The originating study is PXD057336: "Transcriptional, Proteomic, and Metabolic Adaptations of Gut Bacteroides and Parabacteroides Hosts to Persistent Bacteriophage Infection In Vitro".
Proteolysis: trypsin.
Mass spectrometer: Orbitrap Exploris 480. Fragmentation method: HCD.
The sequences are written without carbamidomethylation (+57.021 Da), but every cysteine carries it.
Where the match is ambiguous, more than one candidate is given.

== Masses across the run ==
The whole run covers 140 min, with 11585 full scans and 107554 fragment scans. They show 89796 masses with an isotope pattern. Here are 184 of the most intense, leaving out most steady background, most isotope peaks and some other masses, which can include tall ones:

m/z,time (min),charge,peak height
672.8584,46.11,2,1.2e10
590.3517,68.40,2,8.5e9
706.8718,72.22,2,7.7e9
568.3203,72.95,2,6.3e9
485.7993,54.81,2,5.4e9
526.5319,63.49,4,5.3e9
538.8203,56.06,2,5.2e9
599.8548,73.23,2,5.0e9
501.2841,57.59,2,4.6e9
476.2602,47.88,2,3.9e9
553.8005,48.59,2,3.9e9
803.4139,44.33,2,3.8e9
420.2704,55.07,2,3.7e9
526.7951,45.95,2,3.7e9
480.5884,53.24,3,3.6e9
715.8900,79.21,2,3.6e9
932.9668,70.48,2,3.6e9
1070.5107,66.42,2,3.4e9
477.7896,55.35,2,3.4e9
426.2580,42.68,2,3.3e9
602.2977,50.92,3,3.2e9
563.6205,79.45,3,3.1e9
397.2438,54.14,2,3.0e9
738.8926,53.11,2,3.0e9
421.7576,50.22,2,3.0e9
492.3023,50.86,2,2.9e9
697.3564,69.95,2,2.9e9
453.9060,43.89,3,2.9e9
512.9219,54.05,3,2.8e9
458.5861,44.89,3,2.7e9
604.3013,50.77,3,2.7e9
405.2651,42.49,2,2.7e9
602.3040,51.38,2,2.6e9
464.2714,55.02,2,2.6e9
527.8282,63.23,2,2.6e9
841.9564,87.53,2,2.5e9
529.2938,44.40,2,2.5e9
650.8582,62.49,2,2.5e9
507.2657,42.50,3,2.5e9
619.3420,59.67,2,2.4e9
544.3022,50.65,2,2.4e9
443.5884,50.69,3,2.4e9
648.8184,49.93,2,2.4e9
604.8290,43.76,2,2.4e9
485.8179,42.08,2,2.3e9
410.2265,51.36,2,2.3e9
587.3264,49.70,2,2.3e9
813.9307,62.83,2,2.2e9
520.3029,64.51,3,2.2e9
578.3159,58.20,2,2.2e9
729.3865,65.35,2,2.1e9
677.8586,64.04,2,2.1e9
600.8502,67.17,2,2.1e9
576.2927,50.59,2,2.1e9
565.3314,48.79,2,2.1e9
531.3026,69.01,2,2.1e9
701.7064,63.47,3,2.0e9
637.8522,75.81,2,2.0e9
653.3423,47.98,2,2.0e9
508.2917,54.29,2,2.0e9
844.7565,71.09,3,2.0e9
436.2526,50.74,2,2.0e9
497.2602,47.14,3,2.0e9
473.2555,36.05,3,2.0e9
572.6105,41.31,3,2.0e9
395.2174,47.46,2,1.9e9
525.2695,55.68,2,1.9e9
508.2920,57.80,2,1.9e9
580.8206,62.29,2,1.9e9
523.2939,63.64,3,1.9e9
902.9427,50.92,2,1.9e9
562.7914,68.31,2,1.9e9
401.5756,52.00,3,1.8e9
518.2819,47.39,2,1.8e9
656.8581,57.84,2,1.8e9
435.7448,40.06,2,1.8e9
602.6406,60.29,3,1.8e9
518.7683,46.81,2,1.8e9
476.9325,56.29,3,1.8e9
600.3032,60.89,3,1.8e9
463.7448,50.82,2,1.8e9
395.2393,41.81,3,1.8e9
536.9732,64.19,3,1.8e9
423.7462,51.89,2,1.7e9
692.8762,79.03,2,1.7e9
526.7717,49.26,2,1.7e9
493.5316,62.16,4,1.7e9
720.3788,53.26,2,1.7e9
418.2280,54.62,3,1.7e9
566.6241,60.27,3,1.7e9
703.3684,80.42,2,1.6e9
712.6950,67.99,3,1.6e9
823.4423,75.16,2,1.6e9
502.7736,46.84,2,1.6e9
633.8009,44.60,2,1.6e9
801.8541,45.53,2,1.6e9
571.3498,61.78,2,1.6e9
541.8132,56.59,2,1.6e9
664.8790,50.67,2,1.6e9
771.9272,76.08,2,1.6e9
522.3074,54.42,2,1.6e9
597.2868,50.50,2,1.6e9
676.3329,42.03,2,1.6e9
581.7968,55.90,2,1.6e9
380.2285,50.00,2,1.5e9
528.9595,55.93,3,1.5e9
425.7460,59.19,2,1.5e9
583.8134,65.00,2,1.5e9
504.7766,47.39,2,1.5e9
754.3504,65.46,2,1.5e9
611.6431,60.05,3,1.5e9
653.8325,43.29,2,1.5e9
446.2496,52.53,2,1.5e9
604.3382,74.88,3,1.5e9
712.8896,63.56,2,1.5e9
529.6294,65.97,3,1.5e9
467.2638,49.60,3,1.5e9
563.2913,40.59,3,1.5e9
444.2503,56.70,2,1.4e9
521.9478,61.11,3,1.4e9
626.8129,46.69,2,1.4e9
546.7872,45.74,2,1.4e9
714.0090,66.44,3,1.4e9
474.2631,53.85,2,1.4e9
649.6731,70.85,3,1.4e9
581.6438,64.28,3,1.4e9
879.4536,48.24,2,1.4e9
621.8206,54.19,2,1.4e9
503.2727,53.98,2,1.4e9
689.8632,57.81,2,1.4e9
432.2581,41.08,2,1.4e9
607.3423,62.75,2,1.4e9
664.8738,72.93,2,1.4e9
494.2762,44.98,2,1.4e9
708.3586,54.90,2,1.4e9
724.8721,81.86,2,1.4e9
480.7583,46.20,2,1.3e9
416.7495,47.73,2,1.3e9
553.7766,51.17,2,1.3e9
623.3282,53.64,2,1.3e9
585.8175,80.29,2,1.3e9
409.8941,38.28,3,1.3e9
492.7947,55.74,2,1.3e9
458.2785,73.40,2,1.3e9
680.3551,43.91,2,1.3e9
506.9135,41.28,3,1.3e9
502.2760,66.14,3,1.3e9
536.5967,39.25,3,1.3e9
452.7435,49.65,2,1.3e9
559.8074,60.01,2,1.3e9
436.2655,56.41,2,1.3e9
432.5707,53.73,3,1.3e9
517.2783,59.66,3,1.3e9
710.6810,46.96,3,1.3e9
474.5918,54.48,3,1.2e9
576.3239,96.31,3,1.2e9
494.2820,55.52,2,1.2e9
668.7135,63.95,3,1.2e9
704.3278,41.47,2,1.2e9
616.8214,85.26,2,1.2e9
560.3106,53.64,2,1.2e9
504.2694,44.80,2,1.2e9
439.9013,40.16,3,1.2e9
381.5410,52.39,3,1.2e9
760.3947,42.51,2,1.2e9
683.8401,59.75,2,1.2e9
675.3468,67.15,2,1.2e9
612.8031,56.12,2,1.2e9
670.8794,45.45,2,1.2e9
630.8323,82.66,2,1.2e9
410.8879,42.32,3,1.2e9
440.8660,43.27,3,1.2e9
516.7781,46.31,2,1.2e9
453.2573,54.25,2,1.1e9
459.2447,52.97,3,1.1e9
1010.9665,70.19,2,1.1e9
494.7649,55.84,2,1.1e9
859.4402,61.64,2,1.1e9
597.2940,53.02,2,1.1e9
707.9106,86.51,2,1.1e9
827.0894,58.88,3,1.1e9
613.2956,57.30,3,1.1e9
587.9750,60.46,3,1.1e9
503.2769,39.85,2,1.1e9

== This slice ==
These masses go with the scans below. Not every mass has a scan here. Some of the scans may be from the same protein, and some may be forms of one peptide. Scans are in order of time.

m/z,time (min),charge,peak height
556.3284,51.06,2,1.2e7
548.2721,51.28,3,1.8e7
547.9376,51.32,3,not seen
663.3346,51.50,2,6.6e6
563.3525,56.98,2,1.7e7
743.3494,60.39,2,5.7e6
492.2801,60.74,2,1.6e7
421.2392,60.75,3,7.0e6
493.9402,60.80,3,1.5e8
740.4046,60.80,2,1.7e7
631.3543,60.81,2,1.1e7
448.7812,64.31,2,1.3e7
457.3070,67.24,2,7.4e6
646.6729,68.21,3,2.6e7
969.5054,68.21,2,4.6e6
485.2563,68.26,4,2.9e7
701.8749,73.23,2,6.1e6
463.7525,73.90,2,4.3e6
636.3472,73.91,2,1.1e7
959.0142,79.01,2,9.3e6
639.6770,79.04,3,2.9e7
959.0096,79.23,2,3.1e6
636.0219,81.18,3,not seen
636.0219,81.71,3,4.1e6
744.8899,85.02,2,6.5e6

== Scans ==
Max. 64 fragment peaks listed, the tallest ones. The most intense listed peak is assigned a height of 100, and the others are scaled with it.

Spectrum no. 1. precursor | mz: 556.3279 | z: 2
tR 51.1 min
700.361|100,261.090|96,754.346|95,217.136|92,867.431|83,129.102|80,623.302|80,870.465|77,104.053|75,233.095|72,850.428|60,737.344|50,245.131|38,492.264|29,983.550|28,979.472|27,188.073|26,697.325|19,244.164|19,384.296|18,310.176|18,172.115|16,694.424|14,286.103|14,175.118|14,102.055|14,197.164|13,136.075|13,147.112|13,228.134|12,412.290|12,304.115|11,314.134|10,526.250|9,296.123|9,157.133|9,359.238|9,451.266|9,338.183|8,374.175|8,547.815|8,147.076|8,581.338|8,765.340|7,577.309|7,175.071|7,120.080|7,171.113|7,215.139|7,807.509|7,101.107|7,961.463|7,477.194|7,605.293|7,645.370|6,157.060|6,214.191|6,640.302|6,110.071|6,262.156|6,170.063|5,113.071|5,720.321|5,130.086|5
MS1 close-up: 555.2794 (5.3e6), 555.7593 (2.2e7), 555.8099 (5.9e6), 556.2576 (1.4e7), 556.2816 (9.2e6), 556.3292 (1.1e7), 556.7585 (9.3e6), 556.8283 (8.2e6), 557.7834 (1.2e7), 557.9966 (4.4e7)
Interpretation: KIGIPEDAIR 0.99
From: DUF541 domain-containing protein (EAJ06_21005, A0A4Q5H7Q3, Bacteroides intestinalis)
What each peak is: 101.107 is a1, 102.055 is immonium E, 175.118 is y1, 214.191 is a2, 359.238 is y3, 384.296 is a4, 412.290 is b4, 547.815 is precursor-17(2+), 700.361 is y6, 870.465 is y8, 983.550 is y9
Probable second peptide in the scan: SSEILSHIPK [z=2] - 147.112 is y1, 175.071 is b2, 244.164 is y2, 304.115 is b3, 581.338 is y5, 694.424 is y6, 807.509 is y7

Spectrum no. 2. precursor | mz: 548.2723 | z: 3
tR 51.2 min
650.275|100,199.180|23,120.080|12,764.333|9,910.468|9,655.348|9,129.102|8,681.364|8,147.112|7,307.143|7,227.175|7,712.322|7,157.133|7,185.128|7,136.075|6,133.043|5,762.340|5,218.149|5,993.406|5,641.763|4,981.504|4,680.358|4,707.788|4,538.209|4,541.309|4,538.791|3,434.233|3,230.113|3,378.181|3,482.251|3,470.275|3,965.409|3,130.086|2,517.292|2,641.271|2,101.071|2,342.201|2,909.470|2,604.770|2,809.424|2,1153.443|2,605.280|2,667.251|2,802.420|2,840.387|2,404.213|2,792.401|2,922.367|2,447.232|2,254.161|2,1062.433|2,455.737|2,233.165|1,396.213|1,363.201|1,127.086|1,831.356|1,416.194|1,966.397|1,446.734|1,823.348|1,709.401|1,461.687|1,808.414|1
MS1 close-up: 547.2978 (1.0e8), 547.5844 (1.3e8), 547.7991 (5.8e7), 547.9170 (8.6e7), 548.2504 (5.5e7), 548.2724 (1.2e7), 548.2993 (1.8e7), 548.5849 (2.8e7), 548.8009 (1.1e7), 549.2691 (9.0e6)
Interpretation: RAEIANFQYDASTR with an M+1 precursor 0.90
From: Glutamate--tRNA ligase (gltX, A0A139L2X6, Bacteroides intestinalis)
What each peak is: 101.071 is immonium Q, 120.080 is immonium F, 136.075 is immonium Y, 363.201 is y3, 434.233 is y4, 470.275 is b4, 541.309 is b5, 655.348 is b6, 712.322 is y6, 802.420 is b7, 823.348 is y7-17, 840.387 is y7

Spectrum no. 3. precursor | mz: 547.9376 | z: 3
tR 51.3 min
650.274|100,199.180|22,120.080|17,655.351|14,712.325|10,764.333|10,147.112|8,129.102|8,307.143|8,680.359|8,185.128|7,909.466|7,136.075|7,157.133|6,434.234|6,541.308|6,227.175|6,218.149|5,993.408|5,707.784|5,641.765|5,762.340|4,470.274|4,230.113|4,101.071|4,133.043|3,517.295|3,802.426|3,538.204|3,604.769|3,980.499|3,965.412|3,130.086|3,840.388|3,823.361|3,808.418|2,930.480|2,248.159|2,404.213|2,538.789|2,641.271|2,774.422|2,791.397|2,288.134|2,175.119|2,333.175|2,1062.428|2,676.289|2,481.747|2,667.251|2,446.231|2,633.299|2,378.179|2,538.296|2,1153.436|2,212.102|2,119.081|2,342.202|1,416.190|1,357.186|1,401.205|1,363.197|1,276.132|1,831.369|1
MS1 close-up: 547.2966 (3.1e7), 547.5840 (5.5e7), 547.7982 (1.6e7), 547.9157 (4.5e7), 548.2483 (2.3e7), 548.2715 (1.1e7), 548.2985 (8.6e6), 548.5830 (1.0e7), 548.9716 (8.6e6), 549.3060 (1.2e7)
Interpretation: RAEIANFQYDASTR 0.99
From: Glutamate--tRNA ligase (gltX, A0A139L2X6, Bacteroides intestinalis)
What each peak is: 101.071 is immonium Q, 120.080 is immonium F, 136.075 is immonium Y, 175.119 is y1, 357.186 is b3, 363.197 is y3, 434.234 is y4, 470.274 is b4, 541.308 is b5, 655.351 is b6, 712.325 is y6, 774.422 is a7, 802.426 is b7, 823.361 is y7-17, 840.388 is y7, 930.480 is b8

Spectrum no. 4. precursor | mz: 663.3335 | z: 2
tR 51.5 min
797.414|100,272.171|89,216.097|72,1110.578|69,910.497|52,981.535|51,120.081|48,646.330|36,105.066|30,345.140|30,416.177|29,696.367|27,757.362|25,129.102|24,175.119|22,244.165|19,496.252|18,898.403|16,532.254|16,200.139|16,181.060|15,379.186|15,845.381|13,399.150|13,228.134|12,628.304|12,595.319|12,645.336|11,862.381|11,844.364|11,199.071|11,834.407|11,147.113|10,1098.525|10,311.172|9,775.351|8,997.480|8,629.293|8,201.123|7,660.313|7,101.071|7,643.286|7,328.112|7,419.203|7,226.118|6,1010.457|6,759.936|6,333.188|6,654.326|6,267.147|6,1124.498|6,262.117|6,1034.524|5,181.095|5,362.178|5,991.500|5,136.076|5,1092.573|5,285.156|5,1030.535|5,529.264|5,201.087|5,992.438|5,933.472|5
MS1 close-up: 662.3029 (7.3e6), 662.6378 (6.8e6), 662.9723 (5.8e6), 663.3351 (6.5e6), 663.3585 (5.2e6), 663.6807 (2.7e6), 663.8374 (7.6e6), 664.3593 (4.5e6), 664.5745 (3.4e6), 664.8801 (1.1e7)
Interpretation: SQEAITTVYSAR 0.90
From: Protein-tyrosine-phosphatase (DW712_07335, A0A414LDU0, Bacteroides intestinalis)
What each peak is: 101.071 is immonium Q, 136.076 is immonium Y, 175.119 is y1, 199.071 is b2-17, 201.087 is internal EA, 201.123 is internal TV, 216.097 is b2, 328.112 is b3-17, 333.188 is y3, 345.140 is b3, 399.150 is b4-17, 416.177 is b4, 496.252 is y4, 529.264 is b5, 595.319 is y5, 654.326 is precursor-18(2+), 696.367 is y6, 797.414 is y7, 910.497 is y8, 981.535 is y9, 1092.573 is y10-18, 1110.578 is y10

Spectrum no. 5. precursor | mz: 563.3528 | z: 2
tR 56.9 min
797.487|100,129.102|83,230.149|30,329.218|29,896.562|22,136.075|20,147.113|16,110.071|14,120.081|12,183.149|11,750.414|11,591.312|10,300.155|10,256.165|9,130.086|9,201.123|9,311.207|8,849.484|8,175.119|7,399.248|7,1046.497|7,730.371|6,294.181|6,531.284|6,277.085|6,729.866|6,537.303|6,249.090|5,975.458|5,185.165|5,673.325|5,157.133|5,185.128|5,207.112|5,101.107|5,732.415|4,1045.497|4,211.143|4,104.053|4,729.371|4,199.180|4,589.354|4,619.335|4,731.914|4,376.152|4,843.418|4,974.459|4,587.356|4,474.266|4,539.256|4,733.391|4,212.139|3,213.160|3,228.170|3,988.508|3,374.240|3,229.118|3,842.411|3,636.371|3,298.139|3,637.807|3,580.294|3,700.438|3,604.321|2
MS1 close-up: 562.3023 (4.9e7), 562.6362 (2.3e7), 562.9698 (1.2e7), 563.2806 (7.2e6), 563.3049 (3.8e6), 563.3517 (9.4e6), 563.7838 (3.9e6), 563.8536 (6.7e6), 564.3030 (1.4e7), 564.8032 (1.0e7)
Interpretation: TKVPLIGIER 0.99
From: DUF541 domain-containing protein (EAJ06_21005, A0A4Q5H7Q3, Bacteroides intestinalis)
What each peak is: 101.107 is immonium K, 175.119 is y1, 212.139 is b2-18, 230.149 is b2, 294.181 is y5(2+), 300.155 is internal GIE, 311.207 is b3-18, 329.218 is b3, 399.248 is y7(2+), 474.266 is y4, 587.356 is y5, 700.438 is y6, 797.487 is y7, 896.562 is y8
Probable second peptide in the scan: M(ox)EVNVYNIK [z=2] - 147.113 is y1, 277.085 is b2, 374.240 is y3, 376.152 is b3, 537.303 is y4, 636.371 is y5, 750.414 is y6, 849.484 is y7

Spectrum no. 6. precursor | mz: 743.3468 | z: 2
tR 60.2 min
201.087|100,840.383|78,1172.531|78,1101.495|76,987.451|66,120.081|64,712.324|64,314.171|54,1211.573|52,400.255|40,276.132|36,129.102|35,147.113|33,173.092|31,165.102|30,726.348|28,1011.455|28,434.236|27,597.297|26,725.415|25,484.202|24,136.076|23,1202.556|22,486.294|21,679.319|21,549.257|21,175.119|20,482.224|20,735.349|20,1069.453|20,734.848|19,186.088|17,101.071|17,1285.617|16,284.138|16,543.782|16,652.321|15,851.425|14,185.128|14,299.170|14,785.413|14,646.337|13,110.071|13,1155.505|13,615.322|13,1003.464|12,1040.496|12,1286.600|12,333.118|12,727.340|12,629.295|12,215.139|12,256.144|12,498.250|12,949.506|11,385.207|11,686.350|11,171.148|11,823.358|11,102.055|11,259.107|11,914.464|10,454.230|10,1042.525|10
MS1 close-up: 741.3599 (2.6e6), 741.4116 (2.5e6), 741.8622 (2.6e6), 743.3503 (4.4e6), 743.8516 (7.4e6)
Compared with scan 3, the neutral mass is about 156.11 Da lighter. Shared peaks include scan 3's y1, y4, y6 and y7. Shifted by that mass: scan 3's b4 to 314.171 (b3 here), b5 to 385.207 (b4 here).
Interpretation: AEIANFQYDASTR 0.90
From: Glutamate--tRNA ligase (gltX, A0A139L2X6, Bacteroides intestinalis)
What each peak is: 101.071 is immonium Q, 102.055 is immonium E, 120.081 is immonium F, 136.076 is immonium Y, 173.092 is a2, 175.119 is y1, 185.128 is internal IA, 186.088 is internal AN, 201.087 is b2, 276.132 is internal FQ, 299.170 is internal IAN, 314.171 is b3, 385.207 is b4, 434.236 is y4, 482.224 is b5-17, 549.257 is y5, 629.295 is b6-17, 712.324 is y6, 823.358 is y7-17, 840.383 is y7, 987.451 is y8, 1101.495 is y9, 1155.505 is y10-17, 1172.531 is y10, 1285.617 is y11

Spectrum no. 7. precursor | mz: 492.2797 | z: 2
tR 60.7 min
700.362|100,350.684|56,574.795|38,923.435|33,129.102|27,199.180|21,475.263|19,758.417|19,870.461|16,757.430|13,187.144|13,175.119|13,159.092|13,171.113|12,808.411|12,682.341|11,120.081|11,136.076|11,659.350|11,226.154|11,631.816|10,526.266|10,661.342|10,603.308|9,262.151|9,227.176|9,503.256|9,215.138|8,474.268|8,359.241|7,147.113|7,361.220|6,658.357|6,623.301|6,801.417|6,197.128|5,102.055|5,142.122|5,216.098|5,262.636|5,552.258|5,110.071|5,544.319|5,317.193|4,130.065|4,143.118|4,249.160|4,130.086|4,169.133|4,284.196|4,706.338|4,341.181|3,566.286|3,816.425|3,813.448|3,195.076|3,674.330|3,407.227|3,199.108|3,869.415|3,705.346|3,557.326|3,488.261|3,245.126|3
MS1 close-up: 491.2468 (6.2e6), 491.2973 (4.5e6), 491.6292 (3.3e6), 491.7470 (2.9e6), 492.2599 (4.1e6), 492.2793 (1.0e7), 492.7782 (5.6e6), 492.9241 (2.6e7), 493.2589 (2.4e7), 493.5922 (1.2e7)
Relative to scan 1, this peptide measures about 128.10 Da lighter. The peaks in common include that scan's y1, y3, y6 and y8. Moved by the same mass: that scan's b4 to 284.196 (b3 here).
Interpretation: IGIPEDAIR 0.99
From: DUF541 domain-containing protein (EAJ06_21005, A0A4Q5H7Q3, Bacteroides intestinalis)
What each peak is: 102.055 is immonium E, 143.118 is a2, 171.113 is b2, 175.119 is y1, 284.196 is b3, 350.684 is y6(2+), 359.241 is y3, 407.227 is y7(2+), 474.268 is y4, 603.308 is y5, 700.362 is y6, 813.448 is y7, 870.461 is y8
Probable second peptide in the scan: ITNPKDFWNVSR [z=3] - 215.138 is b2, 262.151 is y2, 361.220 is y3, 475.263 is y4, 661.342 is y5, 808.411 is y6, 816.425 is b7, 923.435 is y7

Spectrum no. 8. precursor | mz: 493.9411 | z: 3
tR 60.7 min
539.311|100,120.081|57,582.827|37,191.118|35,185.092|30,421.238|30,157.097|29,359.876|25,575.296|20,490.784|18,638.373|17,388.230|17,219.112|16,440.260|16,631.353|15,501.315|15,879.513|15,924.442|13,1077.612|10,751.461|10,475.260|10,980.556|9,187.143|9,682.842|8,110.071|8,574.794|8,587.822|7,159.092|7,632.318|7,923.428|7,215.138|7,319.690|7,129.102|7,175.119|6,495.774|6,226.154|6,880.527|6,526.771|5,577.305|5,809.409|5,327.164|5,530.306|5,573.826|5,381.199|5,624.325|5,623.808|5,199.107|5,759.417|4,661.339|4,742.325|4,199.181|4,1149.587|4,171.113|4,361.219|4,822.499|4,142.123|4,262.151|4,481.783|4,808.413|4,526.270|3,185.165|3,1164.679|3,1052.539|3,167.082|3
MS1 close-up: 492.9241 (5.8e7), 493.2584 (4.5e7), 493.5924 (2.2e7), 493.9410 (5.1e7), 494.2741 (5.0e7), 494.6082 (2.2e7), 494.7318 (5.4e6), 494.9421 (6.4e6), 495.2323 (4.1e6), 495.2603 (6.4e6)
Interpretation: FAPSPTGALHIGGVR 0.99
From: Glutamate--tRNA ligase (gltX, A0A139L2X6, Bacteroides intestinalis)
What each peak is: 110.071 is immonium H, 120.081 is immonium F, 129.102 is internal GV-28, 157.097 is internal GV, 167.082 is internal PS-18, 171.113 is internal IG, 175.119 is y1, 185.092 is internal PS, 191.118 is a2, 199.107 is internal PT, 219.112 is b2, 319.690 is y6(2+), 327.164 is internal PTGA, 388.230 is y4, 421.238 is y13(3+), 440.260 is y9(2+), 481.783 is y10-18(2+), 490.784 is y10(2+), 501.315 is y5, 530.306 is y11-18(2+), 539.311 is y11(2+), 573.826 is y12-18(2+), 577.305 is internal PTGALH, 582.827 is y12(2+), 631.353 is y13(2+), 638.373 is y6, 751.461 is y7, 822.499 is y8, 879.513 is y9, 980.556 is y10, 1077.612 is y11
Probable second peptide in the scan: ITNPKDFWNVSR [z=3] - 215.138 is b2, 262.151 is y2, 361.219 is y3, 475.260 is y4, 661.339 is y5, 808.413 is y6

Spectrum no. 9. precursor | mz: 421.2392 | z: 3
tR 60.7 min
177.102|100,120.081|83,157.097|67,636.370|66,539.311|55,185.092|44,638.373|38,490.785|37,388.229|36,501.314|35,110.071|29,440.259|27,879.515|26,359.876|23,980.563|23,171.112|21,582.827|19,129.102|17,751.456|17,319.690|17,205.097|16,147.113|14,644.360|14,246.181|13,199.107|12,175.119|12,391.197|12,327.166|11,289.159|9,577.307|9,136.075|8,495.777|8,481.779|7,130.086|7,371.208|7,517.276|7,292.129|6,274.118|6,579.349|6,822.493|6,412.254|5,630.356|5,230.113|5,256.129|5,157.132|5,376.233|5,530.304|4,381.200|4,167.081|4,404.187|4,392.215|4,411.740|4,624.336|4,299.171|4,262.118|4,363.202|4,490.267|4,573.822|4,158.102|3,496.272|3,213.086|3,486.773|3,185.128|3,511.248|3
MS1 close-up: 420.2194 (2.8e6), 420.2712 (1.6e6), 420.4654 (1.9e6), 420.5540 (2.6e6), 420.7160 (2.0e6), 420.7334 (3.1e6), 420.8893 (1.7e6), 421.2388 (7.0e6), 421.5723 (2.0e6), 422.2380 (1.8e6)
Relative to scan 8, the neutral mass is about 218.11 Da lighter. The peaks in common include scan 8's y7, y8, y9, y9(2+), y10, y10(2+), y11(2+) and y12(2+).
Interpretation: PSPTGALHIGGVR 0.99
From: Glutamate--tRNA ligase (gltX, A0A139L2X6, Bacteroides intestinalis)
What each peak is: 110.071 is immonium H, 157.097 is a2, 157.132 is internal AL-28, 158.102 is a2 iso1, 167.081 is b2-18, 171.112 is internal IG, 175.119 is y1, 185.092 is b2, 185.128 is internal AL, 199.107 is internal PT, 230.113 is internal TGA, 256.129 is internal PTG, 319.690 is y6(2+), 327.166 is internal PTGA, 359.876 is y11(3+), 376.233 is y7(2+), 381.200 is b8(2+), 388.229 is y4, 440.259 is y9(2+), 481.779 is y10-18(2+), 490.785 is y10(2+), 501.314 is y5, 511.248 is b6, 530.304 is y11-18(2+), 539.311 is y11(2+), 573.822 is y12-18(2+), 577.307 is internal PTGALH, 582.827 is y12(2+), 624.336 is b7, 638.373 is y6, 751.456 is y7, 822.493 is y8, 879.515 is y9, 980.563 is y10

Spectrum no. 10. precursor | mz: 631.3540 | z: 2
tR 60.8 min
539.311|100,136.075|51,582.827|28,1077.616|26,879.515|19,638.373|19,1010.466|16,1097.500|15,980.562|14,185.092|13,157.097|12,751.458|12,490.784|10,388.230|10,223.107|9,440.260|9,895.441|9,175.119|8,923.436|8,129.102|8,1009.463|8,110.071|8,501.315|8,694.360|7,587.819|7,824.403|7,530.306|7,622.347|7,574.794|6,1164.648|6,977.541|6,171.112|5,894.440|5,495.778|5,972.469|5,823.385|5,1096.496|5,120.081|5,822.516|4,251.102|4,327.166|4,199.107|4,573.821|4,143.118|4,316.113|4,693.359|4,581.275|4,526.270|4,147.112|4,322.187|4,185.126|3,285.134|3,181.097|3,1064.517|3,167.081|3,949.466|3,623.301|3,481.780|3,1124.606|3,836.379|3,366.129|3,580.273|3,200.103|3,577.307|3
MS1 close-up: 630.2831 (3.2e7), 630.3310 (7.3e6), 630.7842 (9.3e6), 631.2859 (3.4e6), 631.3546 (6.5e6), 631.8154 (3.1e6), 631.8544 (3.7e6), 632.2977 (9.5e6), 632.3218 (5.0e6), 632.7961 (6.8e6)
Same neutral mass as scan 9, in a different charge state and at about the same time. Recurring here: that scan's y6, y7, y9, y9(2+), y10, y10(2+), y11(2+) and y12(2+).
Interpretation: PSPTGALHIGGVR 0.99
From: Glutamate--tRNA ligase (gltX, A0A139L2X6, Bacteroides intestinalis)
What each peak is: 110.071 is immonium H, 143.118 is internal IG-28, 157.097 is a2, 167.081 is b2-18, 171.112 is internal IG, 175.119 is y1, 181.097 is internal PT-18, 185.092 is b2, 199.107 is internal PT, 322.187 is internal ALH, 327.166 is internal PTGA, 388.230 is y4, 440.260 is y9(2+), 481.780 is y10-18(2+), 490.784 is y10(2+), 501.315 is y5, 530.306 is y11-18(2+), 539.311 is y11(2+), 573.821 is y12-18(2+), 577.307 is internal PTGALH, 582.827 is y12(2+), 622.347 is precursor-18(2+), 638.373 is y6, 751.458 is y7, 879.515 is y9, 980.562 is y10, 1077.616 is y11, 1164.648 is y12

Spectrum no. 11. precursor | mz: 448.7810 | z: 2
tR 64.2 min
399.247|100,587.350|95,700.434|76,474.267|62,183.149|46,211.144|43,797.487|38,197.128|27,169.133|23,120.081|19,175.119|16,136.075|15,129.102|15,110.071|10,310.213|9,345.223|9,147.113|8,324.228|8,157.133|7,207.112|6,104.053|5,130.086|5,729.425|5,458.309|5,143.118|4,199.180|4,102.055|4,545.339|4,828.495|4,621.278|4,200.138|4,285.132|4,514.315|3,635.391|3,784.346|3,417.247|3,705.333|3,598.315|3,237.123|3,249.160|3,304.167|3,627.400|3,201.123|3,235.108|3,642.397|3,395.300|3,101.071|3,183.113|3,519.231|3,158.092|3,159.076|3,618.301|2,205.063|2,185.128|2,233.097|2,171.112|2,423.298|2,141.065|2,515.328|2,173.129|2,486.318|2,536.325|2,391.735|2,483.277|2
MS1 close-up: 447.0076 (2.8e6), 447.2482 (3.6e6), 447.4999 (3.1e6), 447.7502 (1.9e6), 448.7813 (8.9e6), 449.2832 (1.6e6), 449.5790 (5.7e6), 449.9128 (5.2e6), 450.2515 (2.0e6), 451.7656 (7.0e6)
Relative to scan 5, this peptide measures about 229.14 Da lighter. Shared peaks include that scan's y1, y4, y5, y6, y7 and y7(2+).
Interpretation: VPLIGIER 0.99
From: DUF541 domain-containing protein (EAJ06_21005, A0A4Q5H7Q3, Bacteroides intestinalis)
What each peak is: 102.055 is immonium E, 143.118 is internal IG-28, 158.092 is y1-17, 169.133 is a2, 171.112 is internal IG, 175.119 is y1, 183.149 is internal PL-28, 197.128 is b2, 211.144 is internal PL, 310.213 is b3, 324.228 is internal PLI, 395.300 is a4, 399.247 is y7(2+), 417.247 is y3, 423.298 is b4, 474.267 is y4, 587.350 is y5, 700.434 is y6, 797.487 is y7
Probable second peptide in the scan: AYFHVSPSIGIR [z=3] - 235.108 is b2, 345.223 is y3, 458.309 is y4, 519.231 is b4, 545.339 is y5, 618.301 is b5, 642.397 is y6, 705.333 is b6, 729.425 is y7, 828.495 is y8

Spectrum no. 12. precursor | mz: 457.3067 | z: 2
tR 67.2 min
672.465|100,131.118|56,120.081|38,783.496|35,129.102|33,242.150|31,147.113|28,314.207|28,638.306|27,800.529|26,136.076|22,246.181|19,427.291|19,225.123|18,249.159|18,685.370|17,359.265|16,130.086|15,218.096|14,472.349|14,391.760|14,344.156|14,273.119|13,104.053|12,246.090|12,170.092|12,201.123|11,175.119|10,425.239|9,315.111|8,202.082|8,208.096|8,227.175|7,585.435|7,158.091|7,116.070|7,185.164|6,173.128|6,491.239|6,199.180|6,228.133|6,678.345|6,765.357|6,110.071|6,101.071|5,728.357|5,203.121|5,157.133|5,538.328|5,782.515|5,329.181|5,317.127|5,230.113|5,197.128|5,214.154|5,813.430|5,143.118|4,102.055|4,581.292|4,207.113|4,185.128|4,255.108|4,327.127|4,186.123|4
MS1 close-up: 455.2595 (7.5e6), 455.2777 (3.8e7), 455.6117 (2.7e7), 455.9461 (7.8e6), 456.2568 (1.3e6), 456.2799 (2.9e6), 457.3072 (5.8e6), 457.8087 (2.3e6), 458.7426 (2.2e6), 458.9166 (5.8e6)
Interpretation: LQSILLVK 0.99
From: Protein-tyrosine-phosphatase (DW712_07335, A0A414LDU0, Bacteroides intestinalis)
What each peak is: 101.071 is immonium Q, 129.102 is y1-18, 130.086 is y1-17, 147.113 is y1, 173.128 is internal SI-28, 199.180 is internal IL-28, 201.123 is internal SI, 214.154 is a2, 225.123 is b2-17, 227.175 is internal IL, 242.150 is b2, 246.181 is y2, 314.207 is internal SIL, 329.181 is b3, 359.265 is y3, 391.760 is y7-18(2+), 425.239 is b4-17, 427.291 is internal SILL, 472.349 is y4, 538.328 is b5-17, 585.435 is y5, 672.465 is y6, 782.515 is y7-18, 783.496 is y7-17, 800.529 is y7

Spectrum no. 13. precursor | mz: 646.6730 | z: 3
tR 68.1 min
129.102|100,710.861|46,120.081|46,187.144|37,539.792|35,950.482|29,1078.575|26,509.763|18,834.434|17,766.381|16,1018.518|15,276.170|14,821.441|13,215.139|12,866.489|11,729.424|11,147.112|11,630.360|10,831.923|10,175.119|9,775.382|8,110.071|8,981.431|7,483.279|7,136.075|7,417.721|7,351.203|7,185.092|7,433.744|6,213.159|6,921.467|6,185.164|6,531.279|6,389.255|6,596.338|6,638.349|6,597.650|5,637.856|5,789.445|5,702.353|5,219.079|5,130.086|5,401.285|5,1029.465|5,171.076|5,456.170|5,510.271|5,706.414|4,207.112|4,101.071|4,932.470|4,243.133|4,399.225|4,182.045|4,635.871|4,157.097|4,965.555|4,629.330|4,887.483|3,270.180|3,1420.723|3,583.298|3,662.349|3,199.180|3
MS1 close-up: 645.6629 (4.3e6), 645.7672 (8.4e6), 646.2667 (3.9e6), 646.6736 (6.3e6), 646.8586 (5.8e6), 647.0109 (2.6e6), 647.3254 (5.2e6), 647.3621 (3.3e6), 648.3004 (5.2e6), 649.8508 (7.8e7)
Interpretation: FKIEPNEDVHVNDLIR 0.99
From: Glutamate--tRNA ligase (gltX, A0A139L2X6, Bacteroides intestinalis)
What each peak is: 110.071 is immonium H, 120.081 is immonium F, 175.119 is y1, 276.170 is b2, 389.255 is b3, 401.285 is y3, 433.744 is y7(2+), 456.170 is internal PNED, 483.279 is y8(2+), 597.650 is y15(3+), 630.360 is y5, 702.353 is y12-17(2+), 710.861 is y12(2+), 729.424 is y6, 766.381 is y13-18(2+), 775.382 is y13(2+), 831.923 is y14(2+), 866.489 is y7, 965.555 is y8, 1420.723 is y12
Probable second peptide in the scan: TLKEDILEGFK [z=2] - 147.112 is y1, 215.139 is b2, 351.203 is y3, 706.414 is y6, 821.441 is y7, 950.482 is y8, 1078.575 is y9

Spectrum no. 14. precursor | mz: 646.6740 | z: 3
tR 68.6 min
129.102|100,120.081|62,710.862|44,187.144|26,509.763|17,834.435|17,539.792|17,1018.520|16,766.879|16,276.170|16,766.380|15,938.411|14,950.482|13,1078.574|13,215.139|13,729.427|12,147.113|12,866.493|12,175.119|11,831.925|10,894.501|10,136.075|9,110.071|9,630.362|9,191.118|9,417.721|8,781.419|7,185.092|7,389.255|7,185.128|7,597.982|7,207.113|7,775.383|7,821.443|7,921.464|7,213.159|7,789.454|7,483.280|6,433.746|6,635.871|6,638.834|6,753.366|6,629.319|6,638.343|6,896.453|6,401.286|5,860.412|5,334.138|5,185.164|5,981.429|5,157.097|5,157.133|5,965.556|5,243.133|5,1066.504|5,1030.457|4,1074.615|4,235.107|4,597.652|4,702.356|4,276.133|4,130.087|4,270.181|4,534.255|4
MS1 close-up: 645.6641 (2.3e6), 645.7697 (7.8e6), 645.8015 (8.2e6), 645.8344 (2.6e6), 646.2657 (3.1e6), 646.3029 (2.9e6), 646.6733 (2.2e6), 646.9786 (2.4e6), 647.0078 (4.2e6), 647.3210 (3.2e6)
Same precursor as scan 13. Shared peaks include that scan's y7, y7(2+), y8, y8(2+), y12(2+), y13(2+), y14(2+) and y15(3+).
Interpretation: FKIEPNEDVHVNDLIR 0.99
From: Glutamate--tRNA ligase (gltX, A0A139L2X6, Bacteroides intestinalis)
What each peak is: 110.071 is immonium H, 120.081 is immonium F, 175.119 is y1, 276.170 is b2, 389.255 is b3, 401.286 is y3, 433.746 is y7(2+), 483.280 is y8(2+), 597.652 is y15(3+), 597.982 is y15(3+) iso1, 630.362 is y5, 702.356 is y12-17(2+), 710.862 is y12(2+), 729.427 is y6, 766.380 is y13-18(2+), 766.879 is y13-17(2+), 775.383 is y13(2+), 831.925 is y14(2+), 866.493 is y7, 965.556 is y8
Probable second peptide in the scan: AGFPSPAQDYLK [z=2] - 147.113 is y1, 276.133 is b3, 834.435 is y7, 921.464 is y8, 1018.520 is y9

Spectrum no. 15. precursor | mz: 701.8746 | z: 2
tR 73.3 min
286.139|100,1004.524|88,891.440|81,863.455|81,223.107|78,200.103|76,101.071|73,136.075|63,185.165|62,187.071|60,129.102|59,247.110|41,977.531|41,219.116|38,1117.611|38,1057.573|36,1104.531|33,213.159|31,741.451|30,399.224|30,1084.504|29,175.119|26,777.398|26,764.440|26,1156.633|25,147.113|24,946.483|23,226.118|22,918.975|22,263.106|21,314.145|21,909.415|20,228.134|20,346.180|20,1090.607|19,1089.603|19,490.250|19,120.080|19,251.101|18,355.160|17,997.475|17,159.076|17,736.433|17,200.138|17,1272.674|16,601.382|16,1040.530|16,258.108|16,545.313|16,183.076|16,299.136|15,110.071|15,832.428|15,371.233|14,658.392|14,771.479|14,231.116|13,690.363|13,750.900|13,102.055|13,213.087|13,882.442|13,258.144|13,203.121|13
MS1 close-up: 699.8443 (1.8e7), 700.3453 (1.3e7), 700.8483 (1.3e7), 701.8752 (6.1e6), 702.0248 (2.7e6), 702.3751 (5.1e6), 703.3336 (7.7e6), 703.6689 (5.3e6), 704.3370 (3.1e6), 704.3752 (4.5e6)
Interpretation: GEVIINSSILDDK 0.99
From: Glutamate--tRNA ligase (gltX, A0A139L2X6, Bacteroides intestinalis)
What each peak is: 102.055 is immonium E, 129.102 is y1-18, 147.113 is y1, 159.076 is a2, 187.071 is b2, 258.144 is a3, 286.139 is b3, 399.224 is b4, 490.250 is y4, 690.363 is y6, 777.398 is y7, 891.440 is y8, 1004.524 is y9, 1117.611 is y10

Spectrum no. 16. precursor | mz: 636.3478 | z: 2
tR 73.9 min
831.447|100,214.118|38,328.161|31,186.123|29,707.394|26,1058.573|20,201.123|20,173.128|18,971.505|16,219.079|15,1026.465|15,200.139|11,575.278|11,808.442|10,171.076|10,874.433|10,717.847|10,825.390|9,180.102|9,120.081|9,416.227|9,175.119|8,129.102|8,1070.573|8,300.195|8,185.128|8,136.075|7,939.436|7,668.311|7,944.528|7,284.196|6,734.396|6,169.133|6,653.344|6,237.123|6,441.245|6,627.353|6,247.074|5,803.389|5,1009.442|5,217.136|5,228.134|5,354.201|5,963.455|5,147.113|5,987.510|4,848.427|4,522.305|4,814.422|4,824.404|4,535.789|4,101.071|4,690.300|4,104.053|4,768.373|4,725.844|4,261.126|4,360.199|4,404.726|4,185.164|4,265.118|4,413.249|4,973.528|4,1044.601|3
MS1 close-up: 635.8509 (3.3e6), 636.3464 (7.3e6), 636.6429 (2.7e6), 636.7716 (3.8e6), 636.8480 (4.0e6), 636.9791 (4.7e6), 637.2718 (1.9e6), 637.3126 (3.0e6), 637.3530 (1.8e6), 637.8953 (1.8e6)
Interpretation: NVNIPGIQNFR 0.99
From: Protein-tyrosine-phosphatase (DW712_07335, A0A414LDU0, Bacteroides intestinalis)
What each peak is: 101.071 is immonium Q, 120.081 is immonium F, 175.119 is y1, 186.123 is a2, 200.139 is internal NI-28, 214.118 is b2, 228.134 is internal NI, 328.161 is b3, 413.249 is a4, 416.227 is y7(2+), 441.245 is b4, 734.396 is y6, 814.422 is y7-17, 831.447 is y7, 944.528 is y8, 1058.573 is y9
Probable second peptide in the scan: DMSNGDMFLSR [z=2] - 247.074 is b2, 522.305 is y4, 653.344 is y5, 768.373 is y6, 825.390 is y7, 939.436 is y8, 1026.465 is y9

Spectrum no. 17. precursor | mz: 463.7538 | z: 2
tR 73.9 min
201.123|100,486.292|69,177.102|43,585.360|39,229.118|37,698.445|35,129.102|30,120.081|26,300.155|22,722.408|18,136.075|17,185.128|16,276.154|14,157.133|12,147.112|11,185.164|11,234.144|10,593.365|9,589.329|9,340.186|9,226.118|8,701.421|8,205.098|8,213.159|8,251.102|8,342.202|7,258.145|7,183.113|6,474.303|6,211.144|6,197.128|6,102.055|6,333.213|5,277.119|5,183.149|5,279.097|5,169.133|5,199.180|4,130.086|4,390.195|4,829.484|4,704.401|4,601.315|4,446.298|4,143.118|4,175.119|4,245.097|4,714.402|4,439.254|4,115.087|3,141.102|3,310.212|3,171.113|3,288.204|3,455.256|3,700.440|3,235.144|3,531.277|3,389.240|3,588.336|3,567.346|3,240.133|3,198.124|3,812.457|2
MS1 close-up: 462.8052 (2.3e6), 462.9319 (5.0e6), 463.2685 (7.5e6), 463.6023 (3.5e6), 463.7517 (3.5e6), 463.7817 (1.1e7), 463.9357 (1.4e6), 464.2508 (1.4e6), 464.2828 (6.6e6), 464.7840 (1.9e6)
Interpretation: GFEFLVSK 0.98
From: DUF541 domain-containing protein (EAJ06_21005, A0A4Q5H7Q3, Bacteroides intestinalis)
What each peak is: 102.055 is immonium E, 120.081 is immonium F, 129.102 is y1-18, 130.086 is y1-17, 147.112 is y1, 177.102 is a2, 205.098 is b2, 234.144 is y2, 333.213 is y3, 446.298 is y4, 593.365 is y5, 704.401 is y6-18, 722.408 is y6

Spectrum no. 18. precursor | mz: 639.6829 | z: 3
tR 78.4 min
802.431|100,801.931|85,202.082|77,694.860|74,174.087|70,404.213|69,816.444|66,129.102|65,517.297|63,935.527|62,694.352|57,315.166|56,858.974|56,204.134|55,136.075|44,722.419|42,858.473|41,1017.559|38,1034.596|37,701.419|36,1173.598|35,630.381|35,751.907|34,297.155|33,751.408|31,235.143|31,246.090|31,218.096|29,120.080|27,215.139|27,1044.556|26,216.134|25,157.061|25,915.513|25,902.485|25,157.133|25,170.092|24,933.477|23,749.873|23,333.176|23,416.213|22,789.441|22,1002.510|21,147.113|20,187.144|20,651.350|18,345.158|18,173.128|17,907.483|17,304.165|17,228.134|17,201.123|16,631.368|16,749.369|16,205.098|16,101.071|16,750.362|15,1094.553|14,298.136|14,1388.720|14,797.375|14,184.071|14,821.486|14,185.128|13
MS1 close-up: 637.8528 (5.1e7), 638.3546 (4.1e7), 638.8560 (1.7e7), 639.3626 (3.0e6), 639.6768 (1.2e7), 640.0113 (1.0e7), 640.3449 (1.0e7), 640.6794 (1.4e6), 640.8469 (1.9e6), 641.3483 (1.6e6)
Interpretation: NSLTLSKEEVDALIAEGK 0.90
From: Glutamate--tRNA ligase (gltX, A0A139L2X6, Bacteroides intestinalis)
What each peak is: 129.102 is y1-18, 147.113 is y1, 157.133 is internal AL-28, 173.128 is internal SL-28, 174.087 is a2, 184.071 is b2-18, 185.128 is internal AL, 187.144 is internal LT-28, 201.123 is internal SL, 202.082 is b2, 204.134 is y2, 215.139 is internal LT, 216.134 is internal SK, 297.155 is b3-18, 298.136 is b3-17, 315.166 is b3, 333.176 is y3, 404.213 is y4, 416.213 is b4, 517.297 is y5, 630.381 is y6, 651.350 is y12(2+), 694.860 is y13(2+), 701.419 is y7, 751.408 is y14(2+), 751.907 is y14(2+) iso1, 801.931 is y15(2+), 802.431 is y15(2+) iso1, 816.444 is y8, 858.473 is y16(2+), 858.974 is y16(2+) iso1, 915.513 is y9, 1002.510 is b9, 1044.556 is y10, 1173.598 is y11, 1388.720 is y13
Probable second peptide in the scan: NMVNVGYLITR [z=2] - 246.090 is b2, 345.158 is b3, 722.419 is y6, 821.486 is y7, 935.527 is y8, 1034.596 is y9

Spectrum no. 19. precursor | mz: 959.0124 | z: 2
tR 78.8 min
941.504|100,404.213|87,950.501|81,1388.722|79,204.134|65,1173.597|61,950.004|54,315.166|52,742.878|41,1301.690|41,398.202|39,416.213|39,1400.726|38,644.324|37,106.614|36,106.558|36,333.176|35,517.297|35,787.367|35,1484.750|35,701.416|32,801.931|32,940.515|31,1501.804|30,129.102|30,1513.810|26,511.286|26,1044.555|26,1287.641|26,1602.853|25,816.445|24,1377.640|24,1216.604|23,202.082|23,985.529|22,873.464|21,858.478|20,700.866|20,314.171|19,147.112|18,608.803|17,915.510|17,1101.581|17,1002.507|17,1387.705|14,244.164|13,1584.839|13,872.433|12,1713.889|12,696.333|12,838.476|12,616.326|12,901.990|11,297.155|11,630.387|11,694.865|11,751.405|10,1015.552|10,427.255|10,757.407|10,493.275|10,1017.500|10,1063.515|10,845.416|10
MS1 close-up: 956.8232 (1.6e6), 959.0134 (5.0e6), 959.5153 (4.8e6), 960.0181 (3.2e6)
The same neutral mass as scan 18, in a different charge state and at about the same time. The peaks in common include scan 18's y9, y10, y11, y13, y13(2+), y14(2+), y15(2+) and y16(2+).
Interpretation: NSLTLSKEEVDALIAEGK 0.99
From: Glutamate--tRNA ligase (gltX, A0A139L2X6, Bacteroides intestinalis)
What each peak is: 129.102 is y1-18, 147.112 is y1, 202.082 is b2, 204.134 is y2, 297.155 is b3-18, 314.171 is internal IAE, 315.166 is b3, 333.176 is y3, 398.202 is b4-18, 404.213 is y4, 416.213 is b4, 427.255 is internal LIAE, 511.286 is b5-18, 517.297 is y5, 608.803 is b11(2+), 616.326 is b6, 630.387 is y6, 644.324 is b12(2+), 694.865 is y13(2+), 700.866 is b13(2+), 701.416 is y7, 751.405 is y14(2+), 757.407 is b14(2+), 801.931 is y15(2+), 816.445 is y8, 858.478 is y16(2+), 873.464 is b8, 901.990 is y17(2+), 915.510 is y9, 950.004 is precursor-18(2+), 950.501 is precursor-17(2+), 1002.507 is b9, 1044.555 is y10, 1101.581 is b10, 1173.597 is y11, 1216.604 is b11, 1287.641 is b12, 1301.690 is y12, 1388.722 is y13, 1400.726 is b13, 1501.804 is y14, 1513.810 is b14, 1584.839 is b15, 1602.853 is y15, 1713.889 is b16

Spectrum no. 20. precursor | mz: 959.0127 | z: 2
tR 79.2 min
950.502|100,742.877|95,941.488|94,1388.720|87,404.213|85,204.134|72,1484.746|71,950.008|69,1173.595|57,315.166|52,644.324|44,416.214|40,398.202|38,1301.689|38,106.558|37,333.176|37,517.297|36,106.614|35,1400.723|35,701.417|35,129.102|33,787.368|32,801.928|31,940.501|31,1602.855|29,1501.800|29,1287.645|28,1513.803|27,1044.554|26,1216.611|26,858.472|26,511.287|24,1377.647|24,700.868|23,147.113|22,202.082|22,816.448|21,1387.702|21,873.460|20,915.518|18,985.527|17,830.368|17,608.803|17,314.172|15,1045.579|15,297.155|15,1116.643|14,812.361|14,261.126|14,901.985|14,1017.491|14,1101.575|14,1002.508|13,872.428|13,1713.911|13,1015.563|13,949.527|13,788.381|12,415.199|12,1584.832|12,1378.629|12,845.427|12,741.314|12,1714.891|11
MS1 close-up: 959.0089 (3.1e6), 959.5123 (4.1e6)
The same precursor as scan 19 and at about the same time. Recurring here: that scan's y11, y12, y13, y14, y15, y15(2+), y16(2+) and y17(2+).
Interpretation: NSLTLSKEEVDALIAEGK 0.99
From: Glutamate--tRNA ligase (gltX, A0A139L2X6, Bacteroides intestinalis)
What each peak is: 129.102 is y1-18, 147.113 is y1, 202.082 is b2, 204.134 is y2, 297.155 is b3-18, 314.172 is internal IAE, 315.166 is b3, 333.176 is y3, 398.202 is b4-18, 404.213 is y4, 416.214 is b4, 511.287 is b5-18, 517.297 is y5, 608.803 is b11(2+), 644.324 is b12(2+), 700.868 is b13(2+), 701.417 is y7, 801.928 is y15(2+), 816.448 is y8, 858.472 is y16(2+), 873.460 is b8, 901.985 is y17(2+), 915.518 is y9, 950.008 is precursor-18(2+), 950.502 is precursor-17(2+), 1002.508 is b9, 1044.554 is y10, 1101.575 is b10, 1173.595 is y11, 1216.611 is b11, 1287.645 is b12, 1301.689 is y12, 1388.720 is y13, 1400.723 is b13, 1501.800 is y14, 1513.803 is b14, 1584.832 is b15, 1602.855 is y15

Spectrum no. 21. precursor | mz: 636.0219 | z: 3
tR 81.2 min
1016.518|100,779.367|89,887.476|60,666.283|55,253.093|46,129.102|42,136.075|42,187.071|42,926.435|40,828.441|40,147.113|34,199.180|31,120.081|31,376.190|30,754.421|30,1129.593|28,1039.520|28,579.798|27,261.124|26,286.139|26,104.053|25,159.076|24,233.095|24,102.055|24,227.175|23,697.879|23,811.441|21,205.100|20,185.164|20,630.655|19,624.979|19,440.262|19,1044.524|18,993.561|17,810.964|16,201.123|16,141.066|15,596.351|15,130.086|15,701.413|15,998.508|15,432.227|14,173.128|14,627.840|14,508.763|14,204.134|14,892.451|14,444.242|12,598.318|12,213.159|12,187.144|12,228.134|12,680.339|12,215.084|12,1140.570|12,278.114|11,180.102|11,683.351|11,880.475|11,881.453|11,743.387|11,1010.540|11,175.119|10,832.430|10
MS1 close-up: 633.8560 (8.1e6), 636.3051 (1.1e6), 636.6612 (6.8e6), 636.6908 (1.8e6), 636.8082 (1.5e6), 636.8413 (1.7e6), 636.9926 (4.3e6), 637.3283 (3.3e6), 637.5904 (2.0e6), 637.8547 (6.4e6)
Relative to scan 15, this peptide measures about 503.31 Da heavier. Recurring here: that scan's b2, b3 and y1. Shifted by that mass: that scan's y4 to 993.561 (y8 here).
Interpretation: GEVIINSSILDDKVLYK 0.90
From: Glutamate--tRNA ligase (gltX, A0A139L2X6, Bacteroides intestinalis)
What each peak is: 102.055 is immonium E, 129.102 is y1-18, 130.086 is y1-17, 136.075 is immonium Y, 147.113 is y1, 159.076 is a2, 187.071 is b2, 286.139 is b3, 432.227 is y7-17(2+), 697.879 is y12(2+), 754.421 is y13(2+), 810.964 is y14(2+), 880.475 is y7, 993.561 is y8
Probable second peptide in the scan: DHGLENLIEGELRPGMK [z=3] - 253.093 is b2, 666.283 is b6, 701.413 is y6, 779.367 is b7, 887.476 is y8, 892.451 is b8, 1016.518 is y9

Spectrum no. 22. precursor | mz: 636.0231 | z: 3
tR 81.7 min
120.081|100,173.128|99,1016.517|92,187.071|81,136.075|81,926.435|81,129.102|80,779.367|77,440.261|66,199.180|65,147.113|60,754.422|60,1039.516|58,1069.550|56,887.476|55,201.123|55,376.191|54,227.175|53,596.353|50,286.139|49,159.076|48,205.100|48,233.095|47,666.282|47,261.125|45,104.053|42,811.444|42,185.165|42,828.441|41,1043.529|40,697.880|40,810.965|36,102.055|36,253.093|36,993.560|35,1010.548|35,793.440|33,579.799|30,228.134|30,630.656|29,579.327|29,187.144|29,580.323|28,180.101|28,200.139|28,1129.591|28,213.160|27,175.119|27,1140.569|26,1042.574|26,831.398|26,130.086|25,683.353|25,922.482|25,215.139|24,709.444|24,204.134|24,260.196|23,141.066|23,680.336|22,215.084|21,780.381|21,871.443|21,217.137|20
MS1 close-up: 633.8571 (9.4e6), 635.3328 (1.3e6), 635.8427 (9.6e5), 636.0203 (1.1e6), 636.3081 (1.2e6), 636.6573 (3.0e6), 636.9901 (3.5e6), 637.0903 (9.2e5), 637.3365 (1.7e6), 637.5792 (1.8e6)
Same precursor as scan 21 and at about the same time. The peaks in common include scan 21's b2, b3, y1, y8, y12(2+), y13(2+) and y14(2+).
Interpretation: GEVIINSSILDDKVLYK 0.90
From: Glutamate--tRNA ligase (gltX, A0A139L2X6, Bacteroides intestinalis)
What each peak is: 102.055 is immonium E, 129.102 is y1-18, 130.086 is y1-17, 136.075 is immonium Y, 147.113 is y1, 159.076 is a2, 187.071 is b2, 286.139 is b3, 697.880 is y12(2+), 754.422 is y13(2+), 810.965 is y14(2+), 993.560 is y8
Probable second peptide in the scan: DHGLENLIEGELRPGMK [z=3] - 253.093 is b2, 666.282 is b6, 779.367 is b7, 887.476 is y8, 1016.517 is y9

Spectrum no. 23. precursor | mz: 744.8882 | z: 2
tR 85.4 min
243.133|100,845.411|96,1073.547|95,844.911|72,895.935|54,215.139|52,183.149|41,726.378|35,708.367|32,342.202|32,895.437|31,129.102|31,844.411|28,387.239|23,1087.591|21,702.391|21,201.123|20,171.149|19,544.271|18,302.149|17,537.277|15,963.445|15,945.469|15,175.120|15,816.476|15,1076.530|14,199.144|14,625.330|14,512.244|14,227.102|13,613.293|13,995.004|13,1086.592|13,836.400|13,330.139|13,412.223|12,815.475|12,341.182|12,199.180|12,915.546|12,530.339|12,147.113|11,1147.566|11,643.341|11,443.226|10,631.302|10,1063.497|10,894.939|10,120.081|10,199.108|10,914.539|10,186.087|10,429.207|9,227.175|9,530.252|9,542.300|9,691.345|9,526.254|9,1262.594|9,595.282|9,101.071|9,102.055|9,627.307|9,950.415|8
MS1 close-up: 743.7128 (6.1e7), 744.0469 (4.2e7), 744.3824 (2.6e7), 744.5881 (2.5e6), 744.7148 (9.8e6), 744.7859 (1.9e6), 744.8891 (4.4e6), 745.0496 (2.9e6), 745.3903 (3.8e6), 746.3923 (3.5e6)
Interpretation: unidentified
A peptide near this m/z would explain some peaks: LEVVTPEENMGDVIGDLNKR [z=3] - 175.120 is y1, 243.133 is b2, 342.202 is b3, 530.339 is y4, 702.391 is y6, 815.475 is y7, 914.539 is y8, 1086.592 is y10

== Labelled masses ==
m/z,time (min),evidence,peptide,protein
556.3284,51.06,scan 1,KIGIPEDAIR,DUF541 domain-containing protein (A0A4Q5H7Q3)
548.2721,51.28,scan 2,RAEIANFQYDASTR with an M+1 precursor,gltX
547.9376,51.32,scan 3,RAEIANFQYDASTR,gltX
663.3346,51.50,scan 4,SQEAITTVYSAR,Protein-tyrosine-phosphatase (A0A414LDU0)
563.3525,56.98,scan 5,TKVPLIGIER,DUF541 domain-containing protein (A0A4Q5H7Q3)
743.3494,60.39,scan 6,AEIANFQYDASTR,gltX
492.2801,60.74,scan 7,IGIPEDAIR,DUF541 domain-containing protein (A0A4Q5H7Q3)
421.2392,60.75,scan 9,PSPTGALHIGGVR,gltX
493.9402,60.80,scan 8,FAPSPTGALHIGGVR,gltX
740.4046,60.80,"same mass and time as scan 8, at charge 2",FAPSPTGALHIGGVR,gltX
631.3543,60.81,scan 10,PSPTGALHIGGVR,gltX
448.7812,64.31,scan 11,VPLIGIER,DUF541 domain-containing protein (A0A4Q5H7Q3)
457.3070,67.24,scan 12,LQSILLVK,Protein-tyrosine-phosphatase (A0A414LDU0)
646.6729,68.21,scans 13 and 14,FKIEPNEDVHVNDLIR,gltX
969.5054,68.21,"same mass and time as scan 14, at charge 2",FKIEPNEDVHVNDLIR,gltX
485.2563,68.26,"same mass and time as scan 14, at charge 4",FKIEPNEDVHVNDLIR,gltX
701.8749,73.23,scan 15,GEVIINSSILDDK,gltX
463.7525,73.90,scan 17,GFEFLVSK,DUF541 domain-containing protein (A0A4Q5H7Q3)
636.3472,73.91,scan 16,NVNIPGIQNFR,Protein-tyrosine-phosphatase (A0A414LDU0)
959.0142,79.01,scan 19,NSLTLSKEEVDALIAEGK,gltX
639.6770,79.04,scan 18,NSLTLSKEEVDALIAEGK,gltX
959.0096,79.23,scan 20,NSLTLSKEEVDALIAEGK,gltX
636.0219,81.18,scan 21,GEVIINSSILDDKVLYK,gltX
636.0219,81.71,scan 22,GEVIINSSILDDKVLYK,gltX
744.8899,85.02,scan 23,unlabelled,-

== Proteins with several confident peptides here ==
- Scans 1, 5, 7, 11 and 17: 5 peptides of DUF541 domain-containing protein (EAJ06_21005, A0A4Q5H7Q3, Bacteroides intestinalis). These scans cover residues 69-78, 86-95 and 107-114 of its 233 residues.
- Scans 2, 3, 6, 8, 9, 10, 13, 14, 15, 18, 19, 20, 21 and 22: 8 peptides of Glutamate--tRNA ligase (gltX, A0A139L2X6, Bacteroides intestinalis). These scans cover residues 13-27, 123-136, 141-158 and 164-196 of its 508 residues.
- Scans 4, 12 and 16: 3 peptides of Protein-tyrosine-phosphatase (DW712_07335, A0A414LDU0, Bacteroides intestinalis). These scans cover residues 107-117, 299-310 and 346-353 of its 356 residues.